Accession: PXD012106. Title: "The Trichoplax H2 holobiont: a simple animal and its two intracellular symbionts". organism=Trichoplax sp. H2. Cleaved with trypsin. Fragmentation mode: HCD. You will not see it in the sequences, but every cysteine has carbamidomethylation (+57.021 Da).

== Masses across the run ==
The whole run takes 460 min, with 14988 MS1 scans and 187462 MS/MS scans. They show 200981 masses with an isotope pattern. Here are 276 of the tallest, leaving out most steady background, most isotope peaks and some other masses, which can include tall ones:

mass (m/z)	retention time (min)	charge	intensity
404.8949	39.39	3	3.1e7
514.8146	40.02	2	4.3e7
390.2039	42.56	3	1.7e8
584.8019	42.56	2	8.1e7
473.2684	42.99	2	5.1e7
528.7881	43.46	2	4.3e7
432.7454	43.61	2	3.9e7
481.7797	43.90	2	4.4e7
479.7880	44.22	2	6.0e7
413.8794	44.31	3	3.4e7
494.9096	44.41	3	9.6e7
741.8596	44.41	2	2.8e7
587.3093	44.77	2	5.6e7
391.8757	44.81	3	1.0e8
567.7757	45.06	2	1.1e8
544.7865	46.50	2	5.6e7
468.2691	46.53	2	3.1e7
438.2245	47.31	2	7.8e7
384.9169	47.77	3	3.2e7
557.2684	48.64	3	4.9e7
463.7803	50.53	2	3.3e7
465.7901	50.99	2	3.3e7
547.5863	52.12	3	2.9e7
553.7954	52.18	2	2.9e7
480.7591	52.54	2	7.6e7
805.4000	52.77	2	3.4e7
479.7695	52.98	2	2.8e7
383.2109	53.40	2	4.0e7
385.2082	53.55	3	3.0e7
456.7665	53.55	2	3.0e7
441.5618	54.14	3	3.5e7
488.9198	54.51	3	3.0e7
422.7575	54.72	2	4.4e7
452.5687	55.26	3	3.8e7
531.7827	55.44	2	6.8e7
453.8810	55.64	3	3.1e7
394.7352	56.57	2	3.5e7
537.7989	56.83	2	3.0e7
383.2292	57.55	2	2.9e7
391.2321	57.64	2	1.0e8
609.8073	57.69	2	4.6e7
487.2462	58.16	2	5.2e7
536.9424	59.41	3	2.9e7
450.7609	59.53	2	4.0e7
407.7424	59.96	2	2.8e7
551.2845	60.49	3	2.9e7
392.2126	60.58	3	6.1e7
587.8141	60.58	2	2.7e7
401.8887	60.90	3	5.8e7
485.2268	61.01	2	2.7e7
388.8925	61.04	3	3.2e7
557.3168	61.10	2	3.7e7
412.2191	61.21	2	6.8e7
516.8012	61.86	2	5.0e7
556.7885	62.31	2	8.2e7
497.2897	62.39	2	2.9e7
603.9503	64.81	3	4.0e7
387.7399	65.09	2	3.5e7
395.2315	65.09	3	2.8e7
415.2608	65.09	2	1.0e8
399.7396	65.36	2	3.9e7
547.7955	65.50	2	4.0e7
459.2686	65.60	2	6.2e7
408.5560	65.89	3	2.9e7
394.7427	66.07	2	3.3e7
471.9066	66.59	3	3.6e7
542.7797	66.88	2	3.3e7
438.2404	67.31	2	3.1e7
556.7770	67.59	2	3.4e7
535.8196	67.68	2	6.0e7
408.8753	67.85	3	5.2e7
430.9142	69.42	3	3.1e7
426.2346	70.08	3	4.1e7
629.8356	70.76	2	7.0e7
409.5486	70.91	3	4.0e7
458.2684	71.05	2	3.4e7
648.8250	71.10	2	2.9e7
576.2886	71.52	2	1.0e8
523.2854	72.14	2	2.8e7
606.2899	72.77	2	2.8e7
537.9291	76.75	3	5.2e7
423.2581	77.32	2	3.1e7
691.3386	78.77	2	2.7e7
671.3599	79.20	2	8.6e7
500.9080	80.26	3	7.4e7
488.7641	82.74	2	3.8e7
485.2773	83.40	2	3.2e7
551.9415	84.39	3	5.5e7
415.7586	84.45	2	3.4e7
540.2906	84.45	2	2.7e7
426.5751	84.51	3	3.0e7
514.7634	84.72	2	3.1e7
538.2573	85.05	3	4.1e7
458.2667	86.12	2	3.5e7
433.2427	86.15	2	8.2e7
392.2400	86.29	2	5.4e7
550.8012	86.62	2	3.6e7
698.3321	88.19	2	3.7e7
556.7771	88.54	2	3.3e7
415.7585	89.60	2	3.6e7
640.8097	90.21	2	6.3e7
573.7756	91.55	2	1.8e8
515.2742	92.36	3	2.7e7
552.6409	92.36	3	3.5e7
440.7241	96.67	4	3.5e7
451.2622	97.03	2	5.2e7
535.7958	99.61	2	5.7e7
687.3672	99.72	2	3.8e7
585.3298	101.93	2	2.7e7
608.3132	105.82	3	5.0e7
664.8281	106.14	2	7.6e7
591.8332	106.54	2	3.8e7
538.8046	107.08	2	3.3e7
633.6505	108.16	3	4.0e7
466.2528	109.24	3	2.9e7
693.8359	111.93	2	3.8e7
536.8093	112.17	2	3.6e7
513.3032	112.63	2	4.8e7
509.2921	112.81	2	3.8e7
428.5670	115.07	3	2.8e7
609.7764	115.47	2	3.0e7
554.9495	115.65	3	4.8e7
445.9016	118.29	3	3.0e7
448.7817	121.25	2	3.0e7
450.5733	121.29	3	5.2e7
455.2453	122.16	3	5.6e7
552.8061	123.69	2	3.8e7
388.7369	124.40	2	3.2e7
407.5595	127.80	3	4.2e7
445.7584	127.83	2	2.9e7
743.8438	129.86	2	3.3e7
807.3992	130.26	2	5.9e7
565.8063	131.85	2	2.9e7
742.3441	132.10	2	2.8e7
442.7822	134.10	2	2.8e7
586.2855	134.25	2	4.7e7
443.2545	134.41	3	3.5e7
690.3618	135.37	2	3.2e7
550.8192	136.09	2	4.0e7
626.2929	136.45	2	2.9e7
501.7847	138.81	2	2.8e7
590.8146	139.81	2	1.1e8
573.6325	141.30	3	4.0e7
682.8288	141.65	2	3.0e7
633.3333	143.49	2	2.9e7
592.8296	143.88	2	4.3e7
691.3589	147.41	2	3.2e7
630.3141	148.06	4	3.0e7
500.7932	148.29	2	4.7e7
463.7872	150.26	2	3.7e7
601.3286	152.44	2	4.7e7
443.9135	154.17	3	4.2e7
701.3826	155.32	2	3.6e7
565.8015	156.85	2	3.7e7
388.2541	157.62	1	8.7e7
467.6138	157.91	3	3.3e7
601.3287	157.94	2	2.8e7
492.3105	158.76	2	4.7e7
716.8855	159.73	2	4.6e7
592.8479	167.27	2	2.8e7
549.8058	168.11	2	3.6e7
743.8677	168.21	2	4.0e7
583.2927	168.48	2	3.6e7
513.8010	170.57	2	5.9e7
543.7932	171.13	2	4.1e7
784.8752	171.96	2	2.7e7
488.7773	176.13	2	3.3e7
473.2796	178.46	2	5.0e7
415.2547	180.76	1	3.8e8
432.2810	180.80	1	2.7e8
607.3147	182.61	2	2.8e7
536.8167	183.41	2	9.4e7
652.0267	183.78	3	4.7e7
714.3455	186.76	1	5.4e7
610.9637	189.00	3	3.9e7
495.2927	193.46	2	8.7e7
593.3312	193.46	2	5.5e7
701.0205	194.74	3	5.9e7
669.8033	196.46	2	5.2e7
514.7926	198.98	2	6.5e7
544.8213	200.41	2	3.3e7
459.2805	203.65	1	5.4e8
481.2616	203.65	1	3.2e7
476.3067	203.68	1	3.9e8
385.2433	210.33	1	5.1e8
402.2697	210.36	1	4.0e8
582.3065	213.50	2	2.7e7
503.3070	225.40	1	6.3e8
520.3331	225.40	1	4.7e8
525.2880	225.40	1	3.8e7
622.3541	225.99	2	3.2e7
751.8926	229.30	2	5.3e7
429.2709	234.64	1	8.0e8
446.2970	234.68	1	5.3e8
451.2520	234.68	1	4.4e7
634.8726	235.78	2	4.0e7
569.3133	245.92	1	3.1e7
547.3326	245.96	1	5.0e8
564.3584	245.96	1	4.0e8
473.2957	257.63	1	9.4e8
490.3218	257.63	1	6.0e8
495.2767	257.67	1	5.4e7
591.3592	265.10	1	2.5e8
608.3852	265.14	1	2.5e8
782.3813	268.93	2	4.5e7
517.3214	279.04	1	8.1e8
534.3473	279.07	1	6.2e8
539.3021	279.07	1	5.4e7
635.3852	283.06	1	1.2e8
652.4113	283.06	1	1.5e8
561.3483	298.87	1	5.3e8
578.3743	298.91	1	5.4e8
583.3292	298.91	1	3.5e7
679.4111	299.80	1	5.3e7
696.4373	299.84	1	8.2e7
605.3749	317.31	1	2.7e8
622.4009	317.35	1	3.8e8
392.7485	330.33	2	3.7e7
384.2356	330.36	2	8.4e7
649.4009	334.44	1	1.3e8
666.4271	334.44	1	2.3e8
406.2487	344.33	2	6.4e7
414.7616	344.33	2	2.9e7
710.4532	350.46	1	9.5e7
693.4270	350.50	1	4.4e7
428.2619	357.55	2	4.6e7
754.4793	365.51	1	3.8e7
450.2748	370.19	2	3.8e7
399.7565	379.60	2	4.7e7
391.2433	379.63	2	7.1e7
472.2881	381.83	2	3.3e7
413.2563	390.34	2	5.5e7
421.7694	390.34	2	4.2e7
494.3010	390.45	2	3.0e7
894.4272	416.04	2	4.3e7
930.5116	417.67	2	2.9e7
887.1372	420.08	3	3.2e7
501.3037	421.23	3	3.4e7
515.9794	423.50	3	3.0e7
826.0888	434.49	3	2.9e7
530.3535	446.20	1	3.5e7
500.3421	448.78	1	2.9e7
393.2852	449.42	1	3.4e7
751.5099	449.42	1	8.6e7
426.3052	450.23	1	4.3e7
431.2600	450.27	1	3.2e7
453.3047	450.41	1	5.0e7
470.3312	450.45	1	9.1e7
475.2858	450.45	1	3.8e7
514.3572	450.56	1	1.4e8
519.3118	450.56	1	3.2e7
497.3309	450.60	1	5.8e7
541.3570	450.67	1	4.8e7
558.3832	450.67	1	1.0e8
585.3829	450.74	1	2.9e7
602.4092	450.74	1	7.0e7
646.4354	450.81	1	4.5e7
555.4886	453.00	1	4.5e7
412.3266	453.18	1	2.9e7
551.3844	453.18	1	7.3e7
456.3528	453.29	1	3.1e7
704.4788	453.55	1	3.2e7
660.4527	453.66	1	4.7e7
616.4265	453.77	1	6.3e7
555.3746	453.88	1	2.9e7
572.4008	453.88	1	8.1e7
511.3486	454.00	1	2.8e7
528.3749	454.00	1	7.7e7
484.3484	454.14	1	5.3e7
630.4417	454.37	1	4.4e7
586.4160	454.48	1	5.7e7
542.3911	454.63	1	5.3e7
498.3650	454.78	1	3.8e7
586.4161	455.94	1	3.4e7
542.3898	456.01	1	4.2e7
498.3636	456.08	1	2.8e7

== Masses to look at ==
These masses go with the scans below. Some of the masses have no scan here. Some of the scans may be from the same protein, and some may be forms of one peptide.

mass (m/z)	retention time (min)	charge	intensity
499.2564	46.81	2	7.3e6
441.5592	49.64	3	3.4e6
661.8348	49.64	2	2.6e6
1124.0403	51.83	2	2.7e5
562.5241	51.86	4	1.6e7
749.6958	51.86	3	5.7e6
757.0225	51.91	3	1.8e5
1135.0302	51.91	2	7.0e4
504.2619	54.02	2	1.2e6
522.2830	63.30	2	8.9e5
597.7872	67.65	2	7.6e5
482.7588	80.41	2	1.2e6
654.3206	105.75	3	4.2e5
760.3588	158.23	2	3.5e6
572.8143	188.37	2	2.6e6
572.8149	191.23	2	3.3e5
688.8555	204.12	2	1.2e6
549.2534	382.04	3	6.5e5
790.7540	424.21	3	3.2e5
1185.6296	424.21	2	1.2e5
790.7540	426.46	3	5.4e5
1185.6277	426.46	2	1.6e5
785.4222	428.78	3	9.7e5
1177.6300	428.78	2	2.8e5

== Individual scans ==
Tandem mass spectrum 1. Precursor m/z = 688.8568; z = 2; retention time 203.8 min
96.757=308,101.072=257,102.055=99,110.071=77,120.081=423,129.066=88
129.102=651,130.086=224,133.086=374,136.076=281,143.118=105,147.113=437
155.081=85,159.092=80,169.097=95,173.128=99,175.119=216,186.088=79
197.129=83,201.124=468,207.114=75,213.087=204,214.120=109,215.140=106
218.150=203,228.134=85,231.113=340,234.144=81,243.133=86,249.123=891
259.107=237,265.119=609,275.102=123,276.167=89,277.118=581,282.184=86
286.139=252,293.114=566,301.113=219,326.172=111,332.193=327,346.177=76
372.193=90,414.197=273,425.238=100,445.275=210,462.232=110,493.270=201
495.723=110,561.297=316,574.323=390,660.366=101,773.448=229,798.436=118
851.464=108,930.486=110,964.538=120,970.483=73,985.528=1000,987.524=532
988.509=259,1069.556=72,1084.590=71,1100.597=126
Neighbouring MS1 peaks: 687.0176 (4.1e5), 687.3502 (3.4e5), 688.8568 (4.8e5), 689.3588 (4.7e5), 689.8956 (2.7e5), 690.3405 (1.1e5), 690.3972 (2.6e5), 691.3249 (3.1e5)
Assignment: EFLGDQIELNAK
Confidence: secure
Source protein: Uncharacterized protein (TRIADDRAFT_64030, B3S004, Trichoplax adhaerens)
Peak labels: a2 249.12; y1-H2O 129.10; b2 277.12; y2-NH3 201.12; y1 147.11; imm(F) 120.08; y5 574.32; y3 332.19; internal LGDQ 414.20; imm(Q) 101.07; internal LGD 286.14; b2-H2O 259.11; y1-NH3 130.09; internal GDQ 301.11; y4 445.28; y2 218.15; y10 1100.60; y7-NH3 798.44; y8 930.49; a1 102.06; b3-H2O 372.19; y9-NH3 970.48

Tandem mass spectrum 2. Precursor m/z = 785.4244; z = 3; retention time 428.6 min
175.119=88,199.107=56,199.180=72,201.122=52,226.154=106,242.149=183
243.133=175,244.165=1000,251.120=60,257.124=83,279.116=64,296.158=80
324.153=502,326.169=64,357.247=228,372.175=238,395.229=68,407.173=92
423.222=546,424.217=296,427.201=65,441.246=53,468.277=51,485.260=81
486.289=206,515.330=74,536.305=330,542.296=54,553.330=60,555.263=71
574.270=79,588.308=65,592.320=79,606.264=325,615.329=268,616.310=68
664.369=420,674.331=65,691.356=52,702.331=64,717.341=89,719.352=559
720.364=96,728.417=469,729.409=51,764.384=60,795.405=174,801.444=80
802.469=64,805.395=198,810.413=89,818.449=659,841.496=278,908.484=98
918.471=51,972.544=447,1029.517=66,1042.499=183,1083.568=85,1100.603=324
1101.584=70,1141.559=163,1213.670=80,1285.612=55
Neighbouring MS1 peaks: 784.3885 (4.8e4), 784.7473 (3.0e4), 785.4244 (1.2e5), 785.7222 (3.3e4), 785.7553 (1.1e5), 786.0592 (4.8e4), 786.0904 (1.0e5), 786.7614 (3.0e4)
Assignment: MFQQALPPEVIQMIIEELPK
Confidence: secure
Source protein: Translocase of outer mitochondrial membrane 20 (TRIADDRAFT_57314, B3RZ37, Trichoplax adhaerens)
Peak labels: y2 244.17; y14++ 818.45; b6 719.35; internal PPEV 423.22; internal PPE 324.15; y6 728.42; y8 972.54; internal PPEVI 536.31; b5 606.26; y9 1100.60; y7 841.50; y5 615.33; internal IEE 372.18; y3 357.25; y4 486.29; internal IQ 242.15; b9 1042.50; internal IE 243.13; b10 1141.56; y2-H2O 226.15; b3 407.17; y9-NH3 1083.57; internal QQ 257.12; internal IIEE 485.26; y10 1213.67; b6-NH3 702.33; internal PEV 326.17; b2 279.12; a2 251.12; y9-NH3++ 542.30; internal QQAL 441.25; a6 691.36; y4-H2O 468.28

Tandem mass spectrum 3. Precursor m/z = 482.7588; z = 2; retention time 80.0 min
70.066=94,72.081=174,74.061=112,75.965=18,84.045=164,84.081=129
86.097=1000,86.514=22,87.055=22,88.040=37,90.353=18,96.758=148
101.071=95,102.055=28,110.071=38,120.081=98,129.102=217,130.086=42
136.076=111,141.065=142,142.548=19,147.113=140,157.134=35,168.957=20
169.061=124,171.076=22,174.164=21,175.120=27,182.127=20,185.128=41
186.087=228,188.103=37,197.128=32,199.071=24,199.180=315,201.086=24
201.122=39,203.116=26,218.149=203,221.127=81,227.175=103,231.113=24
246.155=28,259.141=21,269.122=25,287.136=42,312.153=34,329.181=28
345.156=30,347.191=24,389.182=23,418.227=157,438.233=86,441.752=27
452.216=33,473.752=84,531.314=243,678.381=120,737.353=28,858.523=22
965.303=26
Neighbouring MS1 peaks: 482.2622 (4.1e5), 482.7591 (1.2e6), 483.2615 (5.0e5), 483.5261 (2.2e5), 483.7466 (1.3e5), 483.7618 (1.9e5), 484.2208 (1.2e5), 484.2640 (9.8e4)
Assignment: no peptide assigned

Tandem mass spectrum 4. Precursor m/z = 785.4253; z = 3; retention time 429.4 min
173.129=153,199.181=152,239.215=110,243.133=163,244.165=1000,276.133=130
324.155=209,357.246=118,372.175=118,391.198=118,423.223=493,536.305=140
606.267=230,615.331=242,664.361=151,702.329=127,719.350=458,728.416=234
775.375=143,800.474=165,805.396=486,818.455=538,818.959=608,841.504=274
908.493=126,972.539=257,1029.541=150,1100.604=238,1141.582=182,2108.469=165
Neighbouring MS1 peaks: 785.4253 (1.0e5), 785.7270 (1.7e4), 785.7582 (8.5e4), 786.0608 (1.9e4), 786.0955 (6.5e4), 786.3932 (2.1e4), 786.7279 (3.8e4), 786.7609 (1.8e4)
Same precursor as scan 2. Shared peaks include that scan's y2, y3, y5, y6, y7, y8, y9 and y14++.
Assignment: MFQQALPPEVIQMIIEELPK
Confidence: secure
Source protein: Translocase of outer mitochondrial membrane 20 (TRIADDRAFT_57314, B3RZ37, Trichoplax adhaerens)
Peak labels: y2 244.17; y14++ 13C 818.96; y14++ 818.46; internal PPEV 423.22; b6 719.35; y7 841.50; y8 972.54; y5 615.33; y9 1100.60; y6 728.42; b5 606.27; internal PPE 324.16; b10 1141.58; internal IE 243.13; internal PPEVIQ 664.36; internal PPEVI 536.31; internal FQ 276.13; b6-NH3 702.33; internal IEE 372.18; y3 357.25

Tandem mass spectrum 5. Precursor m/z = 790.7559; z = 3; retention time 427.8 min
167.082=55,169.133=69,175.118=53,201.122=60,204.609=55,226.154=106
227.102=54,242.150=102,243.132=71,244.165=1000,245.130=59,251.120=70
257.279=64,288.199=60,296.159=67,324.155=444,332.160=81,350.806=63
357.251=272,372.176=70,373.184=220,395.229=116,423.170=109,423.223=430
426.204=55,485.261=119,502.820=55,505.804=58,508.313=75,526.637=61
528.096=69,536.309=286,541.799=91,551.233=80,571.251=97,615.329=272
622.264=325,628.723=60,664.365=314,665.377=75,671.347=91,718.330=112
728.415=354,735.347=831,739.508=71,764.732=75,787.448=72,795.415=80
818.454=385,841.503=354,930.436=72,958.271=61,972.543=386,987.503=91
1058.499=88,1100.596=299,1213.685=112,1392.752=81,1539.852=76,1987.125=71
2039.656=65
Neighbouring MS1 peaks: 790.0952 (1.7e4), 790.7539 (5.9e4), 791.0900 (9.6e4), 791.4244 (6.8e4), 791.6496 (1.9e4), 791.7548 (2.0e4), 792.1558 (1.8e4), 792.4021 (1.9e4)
Compared with scan 4, the neutral mass is about 15.99 Da heavier. Recurring here: that scan's y2, y3, y5, y6, y7, y8, y9 and y14++. Shifted by that mass: that scan's b5 to 622.26, b6 to 735.35.
Assignment: M(+15.99)FQQALPPEVIQMIIEELPK
Confidence: secure
Source protein: Translocase of outer mitochondrial membrane 20 (TRIADDRAFT_57314, B3RZ37, Trichoplax adhaerens)
Peak labels: y2 244.17; b6 735.35; internal PPE 324.16; internal PPEV 423.22; y8 972.54; y14++ 818.45; y7 841.50; y6 728.42; b5 622.26; internal PPEVIQ 664.37; y9 1100.60; internal PPEVI 536.31; y3 357.25; y5 615.33; internal IIEE 485.26; y10 1213.69; b6-NH3 718.33; b3 423.17; y2-H2O 226.15; internal IQ 242.15; b6-CH4SO 671.35; y9-H2O++ 541.80; b9 1058.50; b4 551.23; internal IE 243.13; internal IEE 372.18; internal MI 245.13; internal PE 227.10

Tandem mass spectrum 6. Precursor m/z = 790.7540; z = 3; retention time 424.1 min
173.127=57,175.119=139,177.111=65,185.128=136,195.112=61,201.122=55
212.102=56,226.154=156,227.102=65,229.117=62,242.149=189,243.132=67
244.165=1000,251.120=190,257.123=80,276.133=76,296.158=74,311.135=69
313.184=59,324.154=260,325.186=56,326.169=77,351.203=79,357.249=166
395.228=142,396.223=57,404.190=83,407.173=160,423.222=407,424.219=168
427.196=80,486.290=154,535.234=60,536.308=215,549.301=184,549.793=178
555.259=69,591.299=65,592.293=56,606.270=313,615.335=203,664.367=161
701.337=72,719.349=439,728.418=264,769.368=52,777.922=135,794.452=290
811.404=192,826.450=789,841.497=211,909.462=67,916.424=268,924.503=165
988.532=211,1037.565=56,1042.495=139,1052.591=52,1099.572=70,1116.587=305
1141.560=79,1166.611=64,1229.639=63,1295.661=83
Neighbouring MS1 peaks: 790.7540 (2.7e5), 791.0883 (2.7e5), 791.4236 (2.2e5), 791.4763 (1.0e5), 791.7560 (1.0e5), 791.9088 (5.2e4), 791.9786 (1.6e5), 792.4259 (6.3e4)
Same precursor as scan 5, but 4 min earlier. A modification may sit on another residue here, which would move the fragments between the two sites. Recurring here: that scan's y2, y3, y5, y6 and y7.
Assignment: MFQQALPPEVIQM(+15.99)IIEELPK
Confidence: secure
Source protein: Translocase of outer mitochondrial membrane 20 (TRIADDRAFT_57314, B3RZ37, Trichoplax adhaerens)
Peak labels: y2 244.17; y14++ 826.45; b6 719.35; internal PPEV 423.22; b5 606.27; y9 1116.59; y14-CH4SO++ 794.45; y6 728.42; internal PPE 324.15; internal PPEVI 536.31; y7 841.50; y8 988.53; y5 615.34; a2 251.12; internal IQ 242.15; y9-H2O++ 549.79; y3 357.25; internal PPEVIQ 664.37; b3 407.17; y2-H2O 226.15; y4 486.29; b9 1042.50; internal AL 185.13; y13++ 777.92; internal FQQ 404.19; internal QQ 257.12; b10 1141.56; internal PEV 326.17; internal FQ 276.13; b6-H2O 701.34; y9-NH3 1099.57; internal IE 243.13; internal PE 227.10; internal EV 229.12; internal PP 195.11; b4 535.23; internal QAL 313.18; y18-H2O++ 1037.57; internal EV-CO 201.12; y9-CH4SO 1052.59

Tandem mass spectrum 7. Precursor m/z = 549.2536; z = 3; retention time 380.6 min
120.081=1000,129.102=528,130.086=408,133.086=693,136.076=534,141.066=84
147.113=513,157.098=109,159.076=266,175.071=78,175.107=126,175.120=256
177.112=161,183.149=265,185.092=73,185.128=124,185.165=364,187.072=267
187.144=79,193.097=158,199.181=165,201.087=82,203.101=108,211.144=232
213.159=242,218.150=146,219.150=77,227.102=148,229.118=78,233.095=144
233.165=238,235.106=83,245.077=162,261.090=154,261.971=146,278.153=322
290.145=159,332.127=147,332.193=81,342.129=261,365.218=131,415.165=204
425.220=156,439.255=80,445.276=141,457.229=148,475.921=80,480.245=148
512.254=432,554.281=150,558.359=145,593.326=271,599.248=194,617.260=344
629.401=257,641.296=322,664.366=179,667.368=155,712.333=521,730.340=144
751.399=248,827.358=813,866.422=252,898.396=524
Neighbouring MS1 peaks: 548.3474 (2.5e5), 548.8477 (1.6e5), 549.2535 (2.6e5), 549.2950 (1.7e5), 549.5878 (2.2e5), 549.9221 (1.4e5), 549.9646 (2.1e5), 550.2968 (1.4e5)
Assignment: TTMEATIADAESFMK
Confidence: secure
Source protein: Uncharacterized protein (TRIADDRAFT_64030, B3S004, Trichoplax adhaerens)
Peak labels: imm(F) 120.08; y7 827.36; y1-H2O 129.10; y8 898.40; y6 712.33; y1 147.11; y4 512.25; y1-NH3 130.09; b6-H2O 617.26; y5 641.30; y2 278.15; y3 425.22; internal MEA 332.13; b7-H2O 730.34; a2 175.11; b2 203.10; b2-H2O 185.09

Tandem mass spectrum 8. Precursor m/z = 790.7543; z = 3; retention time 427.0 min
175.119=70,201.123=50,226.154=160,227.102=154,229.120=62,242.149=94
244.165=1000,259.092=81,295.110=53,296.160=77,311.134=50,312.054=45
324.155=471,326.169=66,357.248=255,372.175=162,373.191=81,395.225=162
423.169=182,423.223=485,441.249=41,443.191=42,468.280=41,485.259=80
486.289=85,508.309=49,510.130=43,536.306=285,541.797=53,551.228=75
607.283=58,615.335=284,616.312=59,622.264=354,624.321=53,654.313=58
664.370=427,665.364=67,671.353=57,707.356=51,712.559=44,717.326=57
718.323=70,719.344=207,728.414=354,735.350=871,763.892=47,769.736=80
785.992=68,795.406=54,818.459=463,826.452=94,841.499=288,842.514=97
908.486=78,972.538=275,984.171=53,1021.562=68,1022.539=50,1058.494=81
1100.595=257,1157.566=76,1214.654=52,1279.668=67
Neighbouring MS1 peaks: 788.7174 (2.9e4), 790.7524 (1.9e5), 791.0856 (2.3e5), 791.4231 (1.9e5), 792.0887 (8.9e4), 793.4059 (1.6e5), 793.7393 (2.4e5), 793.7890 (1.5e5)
The same precursor as scan 6, but 3 min later. A modification may sit on another residue here, which would move the fragments between the two sites. Shared peaks include that scan's y2, y3, y4, y5, y6 and y7.
Assignment: M(+15.99)FQQALPPEVIQMIIEELPK
Confidence: secure
Source protein: Translocase of outer mitochondrial membrane 20 (TRIADDRAFT_57314, B3RZ37, Trichoplax adhaerens)
Peak labels: y2 244.17; b6 735.35; internal PPEV 423.22; internal PPE 324.16; y14++ 818.46; y6 728.41; b5 622.26; y7 841.50; internal PPEVI 536.31; y5 615.34; y8 972.54; y9 1100.60; y3 357.25; b3 423.17; internal IEE 372.18; y2-H2O 226.15; internal PE 227.10; internal IQ 242.15; y4 486.29; internal IQM 373.19; internal EE 259.09; b9 1058.49; internal IIEE 485.26; b10 1157.57; b4 551.23; b6-NH3 718.32; internal PEV 326.17; b6-H2O 717.33; b6-CH4SO 671.35; b2 295.11; y9-H2O++ 541.80; a6 707.36; y4-H2O 468.28

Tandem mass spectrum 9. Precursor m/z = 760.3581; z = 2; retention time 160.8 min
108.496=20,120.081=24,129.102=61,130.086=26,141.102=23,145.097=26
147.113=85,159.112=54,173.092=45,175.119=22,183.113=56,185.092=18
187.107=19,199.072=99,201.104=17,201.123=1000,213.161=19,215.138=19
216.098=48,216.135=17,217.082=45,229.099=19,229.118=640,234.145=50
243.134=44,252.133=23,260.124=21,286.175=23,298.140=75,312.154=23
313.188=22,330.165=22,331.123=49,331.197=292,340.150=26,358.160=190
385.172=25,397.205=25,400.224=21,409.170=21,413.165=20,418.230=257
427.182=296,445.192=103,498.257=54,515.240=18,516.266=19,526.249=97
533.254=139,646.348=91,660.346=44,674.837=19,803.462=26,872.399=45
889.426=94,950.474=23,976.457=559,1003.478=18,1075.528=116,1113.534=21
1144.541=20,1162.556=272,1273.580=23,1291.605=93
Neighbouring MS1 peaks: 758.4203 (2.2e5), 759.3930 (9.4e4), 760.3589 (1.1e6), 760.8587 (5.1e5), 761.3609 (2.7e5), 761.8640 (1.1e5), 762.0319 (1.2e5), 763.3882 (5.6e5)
Assignment: DLESVSQDIDSPSK
Confidence: secure
Source protein: Uncharacterized protein (TRIADDRAFT_64030, B3S004, Trichoplax adhaerens)
Peak labels: a2 201.12; b2 229.12; y9 976.46; b4-H2O 427.18; y3 331.20; y11 1162.56; y4 418.23; b3 358.16; y5 533.25; y10 1075.53; b4 445.19; internal ES-H2O 199.07; b5-H2O 526.25; y8 889.43; y12 1291.61; y1 147.11; y1-H2O 129.10; internal SV-CO 159.11; y2 234.15; internal SQD 331.12; internal SQ 216.10; y8-NH3 872.40; internal ES 217.08; internal LE 243.13; b3-H2O 340.15; y1-NH3 130.09; y12-H2O 1273.58; y3-H2O 313.19; a3 330.17; y11-H2O 1144.54; internal SV 187.11; internal LE-CO 215.14; internal SP 185.09; y5-H2O 515.24; y2-H2O 216.14

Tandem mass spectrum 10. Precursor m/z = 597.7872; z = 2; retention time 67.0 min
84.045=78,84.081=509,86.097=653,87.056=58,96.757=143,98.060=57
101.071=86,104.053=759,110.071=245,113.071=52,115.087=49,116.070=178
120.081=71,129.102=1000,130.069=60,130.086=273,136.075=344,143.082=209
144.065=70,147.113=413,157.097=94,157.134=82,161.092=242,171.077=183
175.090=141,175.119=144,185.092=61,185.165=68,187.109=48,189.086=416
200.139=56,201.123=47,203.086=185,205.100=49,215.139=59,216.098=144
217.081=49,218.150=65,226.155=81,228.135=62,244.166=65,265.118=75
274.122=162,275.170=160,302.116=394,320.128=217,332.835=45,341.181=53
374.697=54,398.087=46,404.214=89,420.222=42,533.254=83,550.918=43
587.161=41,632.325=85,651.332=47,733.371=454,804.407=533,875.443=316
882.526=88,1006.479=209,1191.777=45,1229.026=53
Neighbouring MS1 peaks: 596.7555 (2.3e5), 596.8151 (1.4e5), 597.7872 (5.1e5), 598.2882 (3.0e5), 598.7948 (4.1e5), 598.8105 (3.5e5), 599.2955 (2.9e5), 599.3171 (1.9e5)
Assignment: STMAATVEEGAK
Confidence: secure
Source protein: Uncharacterized protein (TRIADDRAFT_64030, B3S004, Trichoplax adhaerens)
Peak labels: y1-H2O 129.10; imm(M) 104.05; y8 804.41; imm(K-NH3) 84.08; y7 733.37; b2 189.09; y1 147.11; b3-H2O 302.12; y9 875.44; y1-NH3 130.09; a2 161.09; b3 320.13; internal AA 143.08; y10 1006.48; internal MA 203.09; b2-H2O 171.08; internal MAA 274.12; y3 275.17; internal MA-CO 175.09; y4 404.21; y6 632.33; y5 533.25; imm(E-H2O) 84.05; y2 218.15; y2-H2O 200.14; internal AA-CO 115.09; y2-NH3 201.12

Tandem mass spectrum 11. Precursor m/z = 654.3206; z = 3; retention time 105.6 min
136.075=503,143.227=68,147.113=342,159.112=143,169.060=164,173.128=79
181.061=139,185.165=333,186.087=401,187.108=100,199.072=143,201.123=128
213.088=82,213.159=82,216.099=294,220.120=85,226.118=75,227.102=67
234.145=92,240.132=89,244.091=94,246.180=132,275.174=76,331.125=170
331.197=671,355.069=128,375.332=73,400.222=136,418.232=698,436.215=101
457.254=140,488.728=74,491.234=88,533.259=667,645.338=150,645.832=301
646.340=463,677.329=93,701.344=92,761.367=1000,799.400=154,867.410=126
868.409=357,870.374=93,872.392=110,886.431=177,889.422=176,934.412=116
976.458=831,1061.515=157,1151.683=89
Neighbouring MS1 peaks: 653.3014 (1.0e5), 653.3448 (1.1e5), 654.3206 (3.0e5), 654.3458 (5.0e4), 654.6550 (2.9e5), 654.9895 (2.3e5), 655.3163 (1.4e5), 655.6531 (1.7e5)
Compared with scan 9, the neutral mass is about 441.24 Da heavier. Shared peaks include that scan's y1, y2, y3, y4, y5, y8 and y9. Moved by the same mass: scan 9's b3 to 799.40 (b7 here), b4 to 886.43 (b8 here).
Assignment: GQQKDLESVSQDIDSPSK
Confidence: secure
Source protein: Uncharacterized protein (TRIADDRAFT_64030, B3S004, Trichoplax adhaerens)
Peak labels: y7 761.37; y9 976.46; y4 418.23; y3 331.20; y5 533.26; y6 646.34; b2 186.09; b8-H2O 868.41; y1 147.11; internal SQ 216.10; b8 886.43; y8 889.42; internal SQD 331.13; b2-NH3 169.06; b7 799.40; internal SV-CO 159.11; y4-H2O 400.22; y8-NH3 872.39; y8-H2O++ 436.22; internal SV 187.11; internal QD 244.09; y2 234.15; y9++ 488.73

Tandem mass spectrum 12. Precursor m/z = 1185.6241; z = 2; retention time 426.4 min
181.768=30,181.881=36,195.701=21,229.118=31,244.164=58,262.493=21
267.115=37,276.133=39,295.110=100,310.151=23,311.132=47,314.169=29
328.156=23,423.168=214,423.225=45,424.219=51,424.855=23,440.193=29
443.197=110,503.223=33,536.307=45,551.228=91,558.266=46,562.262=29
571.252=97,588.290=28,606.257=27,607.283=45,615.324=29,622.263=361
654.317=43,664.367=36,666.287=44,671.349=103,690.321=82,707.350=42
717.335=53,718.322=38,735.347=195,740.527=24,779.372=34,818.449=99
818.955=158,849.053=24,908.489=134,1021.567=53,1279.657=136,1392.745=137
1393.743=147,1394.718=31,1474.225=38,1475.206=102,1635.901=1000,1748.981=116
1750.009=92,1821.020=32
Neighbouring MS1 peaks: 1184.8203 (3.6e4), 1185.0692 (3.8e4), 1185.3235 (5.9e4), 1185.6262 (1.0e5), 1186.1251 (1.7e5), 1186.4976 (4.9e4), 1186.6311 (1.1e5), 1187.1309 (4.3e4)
Same neutral mass as scan 8, in a different charge state. Recurring here: that scan's b2, b3, b4, b5, b6, y2, y5 and y14++.
Assignment: M(+15.99)FQQALPPEVIQMIIEELPK
Confidence: probable
Source protein: Translocase of outer mitochondrial membrane 20 (TRIADDRAFT_57314, B3RZ37, Trichoplax adhaerens)
Peak labels: y14 1635.90; b5 622.26; b3 423.17; b6 735.35; y14++ 13C 818.96; y15 1748.98; b6-CH4SO 671.35; b2 295.11; y14++ 818.45; b4 551.23; y2 244.16; b6-H2O 717.34; b5-CH4SO 558.27; internal PPEV 423.23; internal PPEVI 536.31; a6 707.35; internal FQ 276.13; b6-NH3 718.32; a2 267.12; internal PPEVIQ 664.37; internal EV 229.12; y5 615.32

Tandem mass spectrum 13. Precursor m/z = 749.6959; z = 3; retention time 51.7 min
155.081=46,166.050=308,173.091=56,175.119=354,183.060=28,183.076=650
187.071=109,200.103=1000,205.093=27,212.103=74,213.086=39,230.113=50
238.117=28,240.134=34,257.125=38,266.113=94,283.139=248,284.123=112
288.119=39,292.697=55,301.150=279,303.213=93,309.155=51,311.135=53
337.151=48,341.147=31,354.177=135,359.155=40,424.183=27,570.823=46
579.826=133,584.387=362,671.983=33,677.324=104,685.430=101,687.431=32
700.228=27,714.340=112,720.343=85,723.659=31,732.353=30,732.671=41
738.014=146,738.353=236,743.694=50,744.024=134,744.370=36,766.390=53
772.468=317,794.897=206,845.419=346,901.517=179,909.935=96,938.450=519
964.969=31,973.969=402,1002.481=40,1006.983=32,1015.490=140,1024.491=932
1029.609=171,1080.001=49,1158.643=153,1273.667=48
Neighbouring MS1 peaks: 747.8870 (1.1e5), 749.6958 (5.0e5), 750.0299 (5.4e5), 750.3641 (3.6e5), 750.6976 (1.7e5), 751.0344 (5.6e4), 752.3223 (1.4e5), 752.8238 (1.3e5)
Assignment: AQTAGETGEEDEKESTPALKR
Confidence: secure
Source protein: Uncharacterized protein (TRIADDRAFT_64030, B3S004, Trichoplax adhaerens)
Peak labels: b2 200.10; y19++ 1024.49; b2-NH3 183.08; y17++ 938.45; y18++ 973.97; y5 584.39; y1 175.12; y15++ 845.42; y7 772.47; b3 301.15; b3-H2O 283.14; y14++ 794.90; y8 901.52; y9 1029.61; y10 1158.64; y19-H2O++ 1015.49; b4-H2O 354.18; precursor-NH3+++ 744.02; y10++ 579.83; b3-NH3 284.12; internal GE 187.07; y6 685.43; y16++ 909.94; y2 303.21; internal QT-H2O 212.10; internal TA 173.09; y5++ 292.70; y13++ 766.39; precursor-H2O+++ 743.69; internal QT 230.11; y20-NH3++ 1080.00; y11 1273.67; y10-H2O++ 570.82; internal TA-H2O 155.08; internal TAGE 359.16; internal GET 288.12; y18-H2O++ 964.97

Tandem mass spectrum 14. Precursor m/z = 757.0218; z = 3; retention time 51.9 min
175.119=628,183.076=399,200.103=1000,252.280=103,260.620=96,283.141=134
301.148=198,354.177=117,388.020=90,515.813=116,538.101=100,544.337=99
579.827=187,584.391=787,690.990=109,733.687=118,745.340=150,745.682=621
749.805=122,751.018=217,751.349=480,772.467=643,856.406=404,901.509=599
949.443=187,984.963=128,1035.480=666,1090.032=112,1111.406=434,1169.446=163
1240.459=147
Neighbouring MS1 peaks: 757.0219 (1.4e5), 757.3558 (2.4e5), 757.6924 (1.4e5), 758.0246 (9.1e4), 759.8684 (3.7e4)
Relative to scan 13, the neutral mass is about 21.98 Da heavier. Recurring here: scan 13's b2, b3, y1, y5, y7, y8 and y10++. Moved by the same mass, divided by the ion's charge: scan 13's y15++ to 856.41, y17++ to 949.44, y18++ to 984.96, y19++ to 1035.48.
Assignment: AQTAGETGEEDEKESTPALKR plus a sodium ion in place of a proton (+21.982 Da), site not determined
Confidence: probable
Source protein: Uncharacterized protein (TRIADDRAFT_64030, B3S004, Trichoplax adhaerens)
Peak labels: b2 200.10; y5 584.39; y19++ 1035.48; y7 772.47; y1 175.12; y8 901.51; precursor-NH3+++ 751.35; b11 1111.41; y15++ 856.41; b2-NH3 183.08; precursor-H2O+++ 751.02; b3 301.15; y17++ 949.44; y10++ 579.83; b12 1240.46; b3-H2O 283.14; y18++ 984.96; b4-H2O 354.18

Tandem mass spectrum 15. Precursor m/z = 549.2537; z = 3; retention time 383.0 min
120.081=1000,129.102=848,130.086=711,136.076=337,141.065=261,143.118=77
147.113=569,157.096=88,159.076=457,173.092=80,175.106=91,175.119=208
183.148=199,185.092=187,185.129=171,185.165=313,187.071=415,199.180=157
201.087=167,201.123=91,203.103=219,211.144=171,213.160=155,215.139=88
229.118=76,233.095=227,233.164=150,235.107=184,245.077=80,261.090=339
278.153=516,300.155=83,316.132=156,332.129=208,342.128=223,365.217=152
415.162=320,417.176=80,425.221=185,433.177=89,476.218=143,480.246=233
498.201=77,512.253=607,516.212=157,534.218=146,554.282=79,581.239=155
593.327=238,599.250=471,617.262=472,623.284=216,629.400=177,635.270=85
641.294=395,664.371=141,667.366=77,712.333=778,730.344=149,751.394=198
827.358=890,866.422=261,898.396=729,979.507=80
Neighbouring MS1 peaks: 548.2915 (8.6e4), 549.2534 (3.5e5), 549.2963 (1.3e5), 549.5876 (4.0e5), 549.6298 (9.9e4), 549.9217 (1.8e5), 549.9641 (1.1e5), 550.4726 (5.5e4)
Same precursor as scan 7, but 2 min later. Recurring here: that scan's y1, y2, y3, y4, y5, y6, y7 and y8.
Assignment: TTMEATIADAESFMK
Confidence: secure
Source protein: Uncharacterized protein (TRIADDRAFT_64030, B3S004, Trichoplax adhaerens)
Peak labels: imm(F) 120.08; y7 827.36; y1-H2O 129.10; y6 712.33; y8 898.40; y1-NH3 130.09; y4 512.25; y1 147.11; y2 278.15; b6-H2O 617.26; internal AD-CO 159.08; internal AD 187.07; y5 641.29; internal ME 261.09; internal TM 233.10; b2 203.10; y5-H2O 623.28; internal MEA 332.13; b2-H2O 185.09; y3 425.22; internal SF 235.11; internal IA 185.13; internal EA 201.09; b5-H2O 516.21; b3-H2O 316.13; b7-H2O 730.34; b5 534.22; a2 175.11; internal TMEA 433.18; internal TI 215.14; b6 635.27; internal IAD 300.16; internal AT 173.09

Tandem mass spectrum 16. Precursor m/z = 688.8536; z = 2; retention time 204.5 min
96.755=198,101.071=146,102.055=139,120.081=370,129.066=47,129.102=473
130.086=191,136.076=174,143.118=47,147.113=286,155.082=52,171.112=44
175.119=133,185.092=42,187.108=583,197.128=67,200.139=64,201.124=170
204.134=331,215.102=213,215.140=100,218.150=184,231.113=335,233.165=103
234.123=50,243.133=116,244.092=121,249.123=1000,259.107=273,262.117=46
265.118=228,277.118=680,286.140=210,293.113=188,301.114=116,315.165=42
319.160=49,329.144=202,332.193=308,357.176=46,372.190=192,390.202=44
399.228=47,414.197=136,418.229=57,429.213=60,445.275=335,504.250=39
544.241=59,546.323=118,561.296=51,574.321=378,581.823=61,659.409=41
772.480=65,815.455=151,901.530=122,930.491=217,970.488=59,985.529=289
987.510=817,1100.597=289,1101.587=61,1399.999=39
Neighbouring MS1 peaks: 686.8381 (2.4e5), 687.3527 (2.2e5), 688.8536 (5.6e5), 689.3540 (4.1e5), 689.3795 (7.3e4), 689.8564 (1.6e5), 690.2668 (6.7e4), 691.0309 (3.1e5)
Same precursor as scan 1. The peaks in common include that scan's b2, y1, y2, y3, y4, y5, y8 and y10.
Assignment: EFLGDQIELNAK
Confidence: secure
Source protein: Uncharacterized protein (TRIADDRAFT_64030, B3S004, Trichoplax adhaerens)
Peak labels: a2 249.12; y9 987.51; b2 277.12; y1-H2O 129.10; y5 574.32; imm(F) 120.08; y4 445.28; y3 332.19; y10 1100.60; y1 147.11; b2-H2O 259.11; y8 930.49; internal LGD 286.14; b3-H2O 372.19; y1-NH3 130.09; y2 218.15; y2-NH3 201.12; y7 815.46; imm(Q) 101.07; a1 102.06; internal LGDQ 414.20; internal DQ 244.09; internal IE 243.13; internal GDQ 301.11; internal IE-CO 215.14; y2-H2O 200.14; b4-H2O 429.21; b5-H2O 544.24; y9-NH3 970.49; internal LG-CO 143.12; y7-H2O++ 399.23; internal DQI 357.18; internal LG 171.11; b3 390.20; y3-NH3 315.17

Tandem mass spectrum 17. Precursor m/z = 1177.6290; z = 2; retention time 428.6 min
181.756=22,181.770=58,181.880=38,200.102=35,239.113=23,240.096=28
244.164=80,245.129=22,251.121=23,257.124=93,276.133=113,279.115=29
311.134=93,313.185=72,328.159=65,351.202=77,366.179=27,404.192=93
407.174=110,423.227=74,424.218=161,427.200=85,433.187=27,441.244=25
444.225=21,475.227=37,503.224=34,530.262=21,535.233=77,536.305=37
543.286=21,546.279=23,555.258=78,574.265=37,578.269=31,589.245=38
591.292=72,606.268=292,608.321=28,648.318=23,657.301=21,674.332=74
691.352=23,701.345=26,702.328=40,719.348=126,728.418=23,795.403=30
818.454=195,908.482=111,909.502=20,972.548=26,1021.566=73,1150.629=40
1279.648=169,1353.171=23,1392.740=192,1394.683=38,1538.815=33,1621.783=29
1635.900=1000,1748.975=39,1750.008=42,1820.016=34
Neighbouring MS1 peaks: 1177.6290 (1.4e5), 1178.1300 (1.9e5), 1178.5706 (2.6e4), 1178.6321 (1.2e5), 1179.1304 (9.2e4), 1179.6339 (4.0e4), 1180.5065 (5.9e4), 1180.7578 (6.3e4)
Same neutral mass as scan 2, in a different charge state and at about the same time. The peaks in common include scan 2's b2, b3, b5, b6, y2, y6, y8 and y14++.
Assignment: MFQQALPPEVIQMIIEELPK
Confidence: probable
Source protein: Translocase of outer mitochondrial membrane 20 (TRIADDRAFT_57314, B3RZ37, Trichoplax adhaerens)
Peak labels: y14 1635.90; b5 606.27; y14++ 818.45; b6 719.35; internal FQ 276.13; b3 407.17; internal FQQ 404.19; internal QQ 257.12; y2 244.16; b4 535.23; internal QAL 313.19; internal QQA 328.16; b6-NH3 702.33; y15 1748.98; b5-NH3 589.25; internal PPEVI 536.31; internal FQQA 475.23; internal QA 200.10; y16 1820.02; b2 279.12; y8 972.55; b6-H2O 701.35; internal QQAL 441.24; a2 251.12; y6 728.42; internal MI 245.13

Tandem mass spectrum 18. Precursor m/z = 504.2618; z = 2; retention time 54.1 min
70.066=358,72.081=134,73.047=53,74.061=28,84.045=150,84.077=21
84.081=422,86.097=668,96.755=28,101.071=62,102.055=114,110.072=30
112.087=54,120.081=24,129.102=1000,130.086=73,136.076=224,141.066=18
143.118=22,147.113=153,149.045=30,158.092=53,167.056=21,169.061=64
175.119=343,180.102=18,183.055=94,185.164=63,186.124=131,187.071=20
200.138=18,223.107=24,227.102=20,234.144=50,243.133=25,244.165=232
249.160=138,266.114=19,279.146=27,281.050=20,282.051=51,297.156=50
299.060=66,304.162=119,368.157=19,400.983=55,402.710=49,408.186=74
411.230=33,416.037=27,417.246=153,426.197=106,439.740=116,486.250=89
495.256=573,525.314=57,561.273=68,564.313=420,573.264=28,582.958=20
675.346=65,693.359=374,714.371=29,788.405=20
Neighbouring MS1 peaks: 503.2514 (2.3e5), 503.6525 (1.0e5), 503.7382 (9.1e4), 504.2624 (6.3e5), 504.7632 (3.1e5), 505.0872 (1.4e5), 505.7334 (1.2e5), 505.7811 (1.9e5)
Assignment: EGKEFLER
Confidence: secure
Source protein: Uncharacterized protein (TRIADDRAFT_64030, B3S004, Trichoplax adhaerens)
Peak labels: imm(L/I) 86.10; precursor-H2O++ 495.26; imm(K-NH3) 84.08; y4 564.31; y5 693.36; y1 175.12; y3 417.25; imm(E-H2O) 84.05; internal GK 186.12; y2 304.16; y7++ 439.74; a1 102.06; b4-H2O 426.20; y5-H2O 675.35; b2-H2O 169.06; imm(R-NH3) 112.09; y1-NH3 158.09; b3-H2O 297.16; y6++ 411.23; b5-H2O 573.26; internal LE 243.13; imm(F) 120.08; b2 187.07

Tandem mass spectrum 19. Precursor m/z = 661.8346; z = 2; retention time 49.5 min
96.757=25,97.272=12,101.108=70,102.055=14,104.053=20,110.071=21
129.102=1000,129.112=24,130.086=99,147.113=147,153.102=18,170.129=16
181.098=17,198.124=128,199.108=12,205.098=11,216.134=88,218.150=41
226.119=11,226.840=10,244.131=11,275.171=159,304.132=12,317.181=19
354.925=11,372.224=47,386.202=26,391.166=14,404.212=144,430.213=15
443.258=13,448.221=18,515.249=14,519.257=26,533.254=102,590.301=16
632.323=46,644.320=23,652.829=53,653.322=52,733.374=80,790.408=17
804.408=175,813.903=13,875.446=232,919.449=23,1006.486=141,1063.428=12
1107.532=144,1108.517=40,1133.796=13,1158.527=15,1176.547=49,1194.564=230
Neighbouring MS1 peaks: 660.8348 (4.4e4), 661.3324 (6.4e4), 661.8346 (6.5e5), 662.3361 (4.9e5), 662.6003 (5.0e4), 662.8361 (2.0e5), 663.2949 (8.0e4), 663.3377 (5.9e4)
Compared with scan 10, the neutral mass is about 128.09 Da heavier. The peaks in common include that scan's y3, y4, y5, y6, y7, y8, y9 and y10. Moved by the same mass: scan 10's b2 to 317.18 (b3 here), b3 to 448.22 (b4 here).
Assignment: KSTMAATVEEGAK
Confidence: secure
Source protein: Uncharacterized protein (TRIADDRAFT_64030, B3S004, Trichoplax adhaerens)
Peak labels: y1-H2O 129.10; y9 875.45; y12 1194.56; y8 804.41; y3 275.17; y1 147.11; y11 1107.53; y4 404.21; y10 1006.49; b2-H2O 198.12; y5 533.25; y1-NH3 130.09; b2 216.13; y7 733.37; a1 101.11; precursor-H2O++ 652.83; precursor-NH3++ 653.32; b12 1176.55; y6 632.32; y2 218.15; b5 519.26; y4-H2O 386.20; b9 919.45; imm(M) 104.05; b3 317.18; b4 448.22; b8 790.41; b6 590.30; b4-H2O 430.21; imm(E) 102.06; internal STMA 391.17; y5-H2O 515.25; b2-NH3 199.11; internal TMA 304.13

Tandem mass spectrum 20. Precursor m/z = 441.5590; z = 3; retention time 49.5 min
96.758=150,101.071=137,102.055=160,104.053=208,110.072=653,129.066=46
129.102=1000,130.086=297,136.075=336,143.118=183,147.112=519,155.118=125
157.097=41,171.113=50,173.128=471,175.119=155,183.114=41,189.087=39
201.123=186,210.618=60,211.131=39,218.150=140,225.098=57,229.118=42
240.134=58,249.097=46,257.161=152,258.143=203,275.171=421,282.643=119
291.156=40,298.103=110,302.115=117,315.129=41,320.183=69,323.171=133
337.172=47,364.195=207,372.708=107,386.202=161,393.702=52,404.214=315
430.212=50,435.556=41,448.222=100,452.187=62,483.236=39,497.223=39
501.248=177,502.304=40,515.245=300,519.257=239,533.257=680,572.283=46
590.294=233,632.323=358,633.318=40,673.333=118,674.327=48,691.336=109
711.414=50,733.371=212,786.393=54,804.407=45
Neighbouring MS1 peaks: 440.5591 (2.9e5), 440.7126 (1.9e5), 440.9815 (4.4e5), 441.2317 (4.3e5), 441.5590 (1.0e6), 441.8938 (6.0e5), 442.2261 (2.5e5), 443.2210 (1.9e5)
Same neutral mass as scan 19, at another charge and at about the same time. Recurring here: that scan's y1, y2, y3, y4, y5, y6, y7 and y8.
Assignment: KSTMAATVEEGAK
Confidence: secure
Source protein: Uncharacterized protein (TRIADDRAFT_64030, B3S004, Trichoplax adhaerens)
Peak labels: y1-H2O 129.10; y5 533.26; y1 147.11; y3 275.17; y6 632.32; y4 404.21; y5-H2O 515.25; y1-NH3 130.09; b5 519.26; b6 590.29; y7 733.37; imm(M) 104.05; y3-NH3 258.14; y2-NH3 201.12; b5-H2O 501.25; y4-H2O 386.20; imm(E) 102.06; y3-H2O 257.16; y2 218.15; internal GA-CO 101.07; b7-H2O 673.33; b7 691.34; b4 448.22; y8-H2O 786.39; y8-H2O++ 393.70; b4-H2O 430.21; b7-H2O++ 337.17; internal GA 129.07; b6-H2O 572.28; y8 804.41; internal VE 229.12; precursor-H2O+++ 435.56; internal ST 189.09

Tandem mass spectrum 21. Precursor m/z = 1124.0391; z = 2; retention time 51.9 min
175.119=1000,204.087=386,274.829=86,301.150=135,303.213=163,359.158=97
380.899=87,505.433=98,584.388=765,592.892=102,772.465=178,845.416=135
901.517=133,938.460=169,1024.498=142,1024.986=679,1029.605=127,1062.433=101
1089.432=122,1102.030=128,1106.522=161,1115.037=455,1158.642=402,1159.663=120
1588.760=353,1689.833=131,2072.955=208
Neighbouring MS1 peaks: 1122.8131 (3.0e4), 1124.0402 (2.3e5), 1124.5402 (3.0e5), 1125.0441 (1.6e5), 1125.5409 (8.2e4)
The same neutral mass as scan 13, at another charge and at about the same time. Shared peaks include that scan's y5, y7, y8, y9, y10, y15++, y17++ and y19++.
Assignment: AQTAGETGEEDEKESTPALKR
Confidence: secure
Source protein: Uncharacterized protein (TRIADDRAFT_64030, B3S004, Trichoplax adhaerens)
Peak labels: y1 175.12; y5 584.39; precursor-H2O++ 1115.04; y10 1158.64; y14 1588.76; b20 2072.96; y7 772.47; y17++ 938.46; y2 303.21; y19++ 1024.50; b3 301.15; y15++ 845.42; y8 901.52; y15 1689.83; y9 1029.61; b11 1089.43; internal TAGE 359.16

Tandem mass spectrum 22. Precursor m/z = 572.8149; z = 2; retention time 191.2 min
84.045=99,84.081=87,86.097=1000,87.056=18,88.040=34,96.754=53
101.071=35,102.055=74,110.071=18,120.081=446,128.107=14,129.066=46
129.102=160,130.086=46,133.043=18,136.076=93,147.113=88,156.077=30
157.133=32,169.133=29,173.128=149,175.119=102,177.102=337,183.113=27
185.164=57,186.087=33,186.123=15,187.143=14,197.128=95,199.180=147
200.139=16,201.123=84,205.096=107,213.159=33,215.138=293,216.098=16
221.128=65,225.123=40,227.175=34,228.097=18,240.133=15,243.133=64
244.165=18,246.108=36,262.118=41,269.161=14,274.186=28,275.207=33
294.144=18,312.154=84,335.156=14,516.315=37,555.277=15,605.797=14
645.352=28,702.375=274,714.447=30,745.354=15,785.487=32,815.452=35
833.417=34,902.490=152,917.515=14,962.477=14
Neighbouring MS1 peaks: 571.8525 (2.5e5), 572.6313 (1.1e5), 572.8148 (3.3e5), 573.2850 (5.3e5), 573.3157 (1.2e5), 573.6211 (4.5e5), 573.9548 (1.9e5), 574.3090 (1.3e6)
Assignment: EISLGEELVR
Confidence: secure
Source protein: Translocase of outer mitochondrial membrane 20 (TRIADDRAFT_57314, B3RZ37, Trichoplax adhaerens)
Peak labels: imm(L/I) 86.10; a2 215.14; y6 702.38; y8 902.49; internal IS-CO 173.13; y1 175.12; imm(E-H2O) 84.05; internal IS 201.12; b3-H2O 312.15; a1 102.06; b2 243.13; internal LV-CO 185.16; b2-H2O 225.12; y4 516.32; y7 815.45; internal LV 213.16; y5 645.35; y2 274.19; internal IS-H2O 183.11

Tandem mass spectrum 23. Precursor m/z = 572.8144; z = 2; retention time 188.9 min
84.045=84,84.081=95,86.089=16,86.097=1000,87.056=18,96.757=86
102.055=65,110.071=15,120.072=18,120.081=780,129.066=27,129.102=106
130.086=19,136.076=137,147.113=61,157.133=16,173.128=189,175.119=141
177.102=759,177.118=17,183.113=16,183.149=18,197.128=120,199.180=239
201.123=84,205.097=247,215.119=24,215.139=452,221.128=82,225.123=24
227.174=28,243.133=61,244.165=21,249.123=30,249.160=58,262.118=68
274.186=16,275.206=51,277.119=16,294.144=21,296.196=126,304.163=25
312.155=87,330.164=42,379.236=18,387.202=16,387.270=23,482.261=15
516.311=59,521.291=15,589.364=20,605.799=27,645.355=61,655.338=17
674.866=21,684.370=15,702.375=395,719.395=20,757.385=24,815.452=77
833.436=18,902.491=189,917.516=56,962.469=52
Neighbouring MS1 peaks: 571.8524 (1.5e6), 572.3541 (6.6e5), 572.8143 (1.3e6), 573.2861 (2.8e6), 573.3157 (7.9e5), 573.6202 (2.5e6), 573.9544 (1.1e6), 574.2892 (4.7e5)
Same precursor as scan 22, but 2 min earlier. The peaks in common include scan 22's b2, y1, y2, y4, y5, y6, y7 and y8.
Assignment: EISLGEELVR
Confidence: secure
Source protein: Translocase of outer mitochondrial membrane 20 (TRIADDRAFT_57314, B3RZ37, Trichoplax adhaerens)
Peak labels: imm(L/I) 86.10; a2 215.14; y6 702.38; y8 902.49; internal IS-CO 173.13; y1 175.12; b3-H2O 312.16; imm(E-H2O) 84.05; internal IS 201.12; y7 815.45; a1 102.06; y5 645.36; b2 243.13; y4 516.31; b3 330.16; b2-H2O 225.12; y3 387.27; internal IS-H2O 183.11; y2 274.19; y6-H2O 684.37; b5-H2O 482.26

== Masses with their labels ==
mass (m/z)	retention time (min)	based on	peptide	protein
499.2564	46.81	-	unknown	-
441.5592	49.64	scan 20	KSTMAATVEEGAK	Uncharacterized protein (B3S004)
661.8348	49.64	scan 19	KSTMAATVEEGAK	Uncharacterized protein (B3S004)
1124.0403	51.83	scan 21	AQTAGETGEEDEKESTPALKR	Uncharacterized protein (B3S004)
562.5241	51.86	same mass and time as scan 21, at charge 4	AQTAGETGEEDEKESTPALKR	Uncharacterized protein (B3S004)
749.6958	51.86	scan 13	AQTAGETGEEDEKESTPALKR	Uncharacterized protein (B3S004)
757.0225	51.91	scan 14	AQTAGETGEEDEKESTPALKR, carrying a sodium ion in place of a proton (+21.982 Da) at an undetermined site	Uncharacterized protein (B3S004)
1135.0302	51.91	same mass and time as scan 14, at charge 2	AQTAGETGEEDEKESTPALKR plus a sodium ion in place of a proton (+21.982 Da), site not determined	Uncharacterized protein (B3S004)
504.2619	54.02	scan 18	EGKEFLER	Uncharacterized protein (B3S004)
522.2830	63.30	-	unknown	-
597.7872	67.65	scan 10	STMAATVEEGAK	Uncharacterized protein (B3S004)
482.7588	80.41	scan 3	unknown	-
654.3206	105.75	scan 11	GQQKDLESVSQDIDSPSK	Uncharacterized protein (B3S004)
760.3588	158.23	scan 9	DLESVSQDIDSPSK	Uncharacterized protein (B3S004)
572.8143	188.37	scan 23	EISLGEELVR	Translocase of outer mitochondrial membrane 20 (B3RZ37)
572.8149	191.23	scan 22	EISLGEELVR	Translocase of outer mitochondrial membrane 20 (B3RZ37)
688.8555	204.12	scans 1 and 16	EFLGDQIELNAK	Uncharacterized protein (B3S004)
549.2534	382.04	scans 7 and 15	TTMEATIADAESFMK	Uncharacterized protein (B3S004)
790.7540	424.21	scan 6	MFQQALPPEVIQM(+15.99)IIEELPK	Translocase of outer mitochondrial membrane 20 (B3RZ37)
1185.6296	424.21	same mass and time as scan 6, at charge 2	MFQQALPPEVIQM(+15.99)IIEELPK	Translocase of outer mitochondrial membrane 20 (B3RZ37)
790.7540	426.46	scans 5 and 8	M(+15.99)FQQALPPEVIQMIIEELPK	Translocase of outer mitochondrial membrane 20 (B3RZ37)
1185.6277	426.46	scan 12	M(+15.99)FQQALPPEVIQMIIEELPK	Translocase of outer mitochondrial membrane 20 (B3RZ37)
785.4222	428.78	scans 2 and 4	MFQQALPPEVIQMIIEELPK	Translocase of outer mitochondrial membrane 20 (B3RZ37)
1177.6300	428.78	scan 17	MFQQALPPEVIQMIIEELPK	Translocase of outer mitochondrial membrane 20 (B3RZ37)

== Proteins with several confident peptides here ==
- Scans 1, 7, 9, 10, 11, 13, 14, 15, 16, 18, 19, 20 and 21: 8 peptides of Uncharacterized protein (TRIADDRAFT_64030, B3S004, Trichoplax adhaerens). These scans cover residues 23-34, 37-54, 58-70, 82-102, 112-119 and 150-164 of its 193 residues.
- Scans 2, 4, 5, 6, 8, 12, 17, 22 and 23: 2 peptides of Translocase of outer mitochondrial membrane 20 (TRIADDRAFT_57314, B3RZ37, Trichoplax adhaerens). These scans cover residues 76-85 and 112-131 of its 149 residues.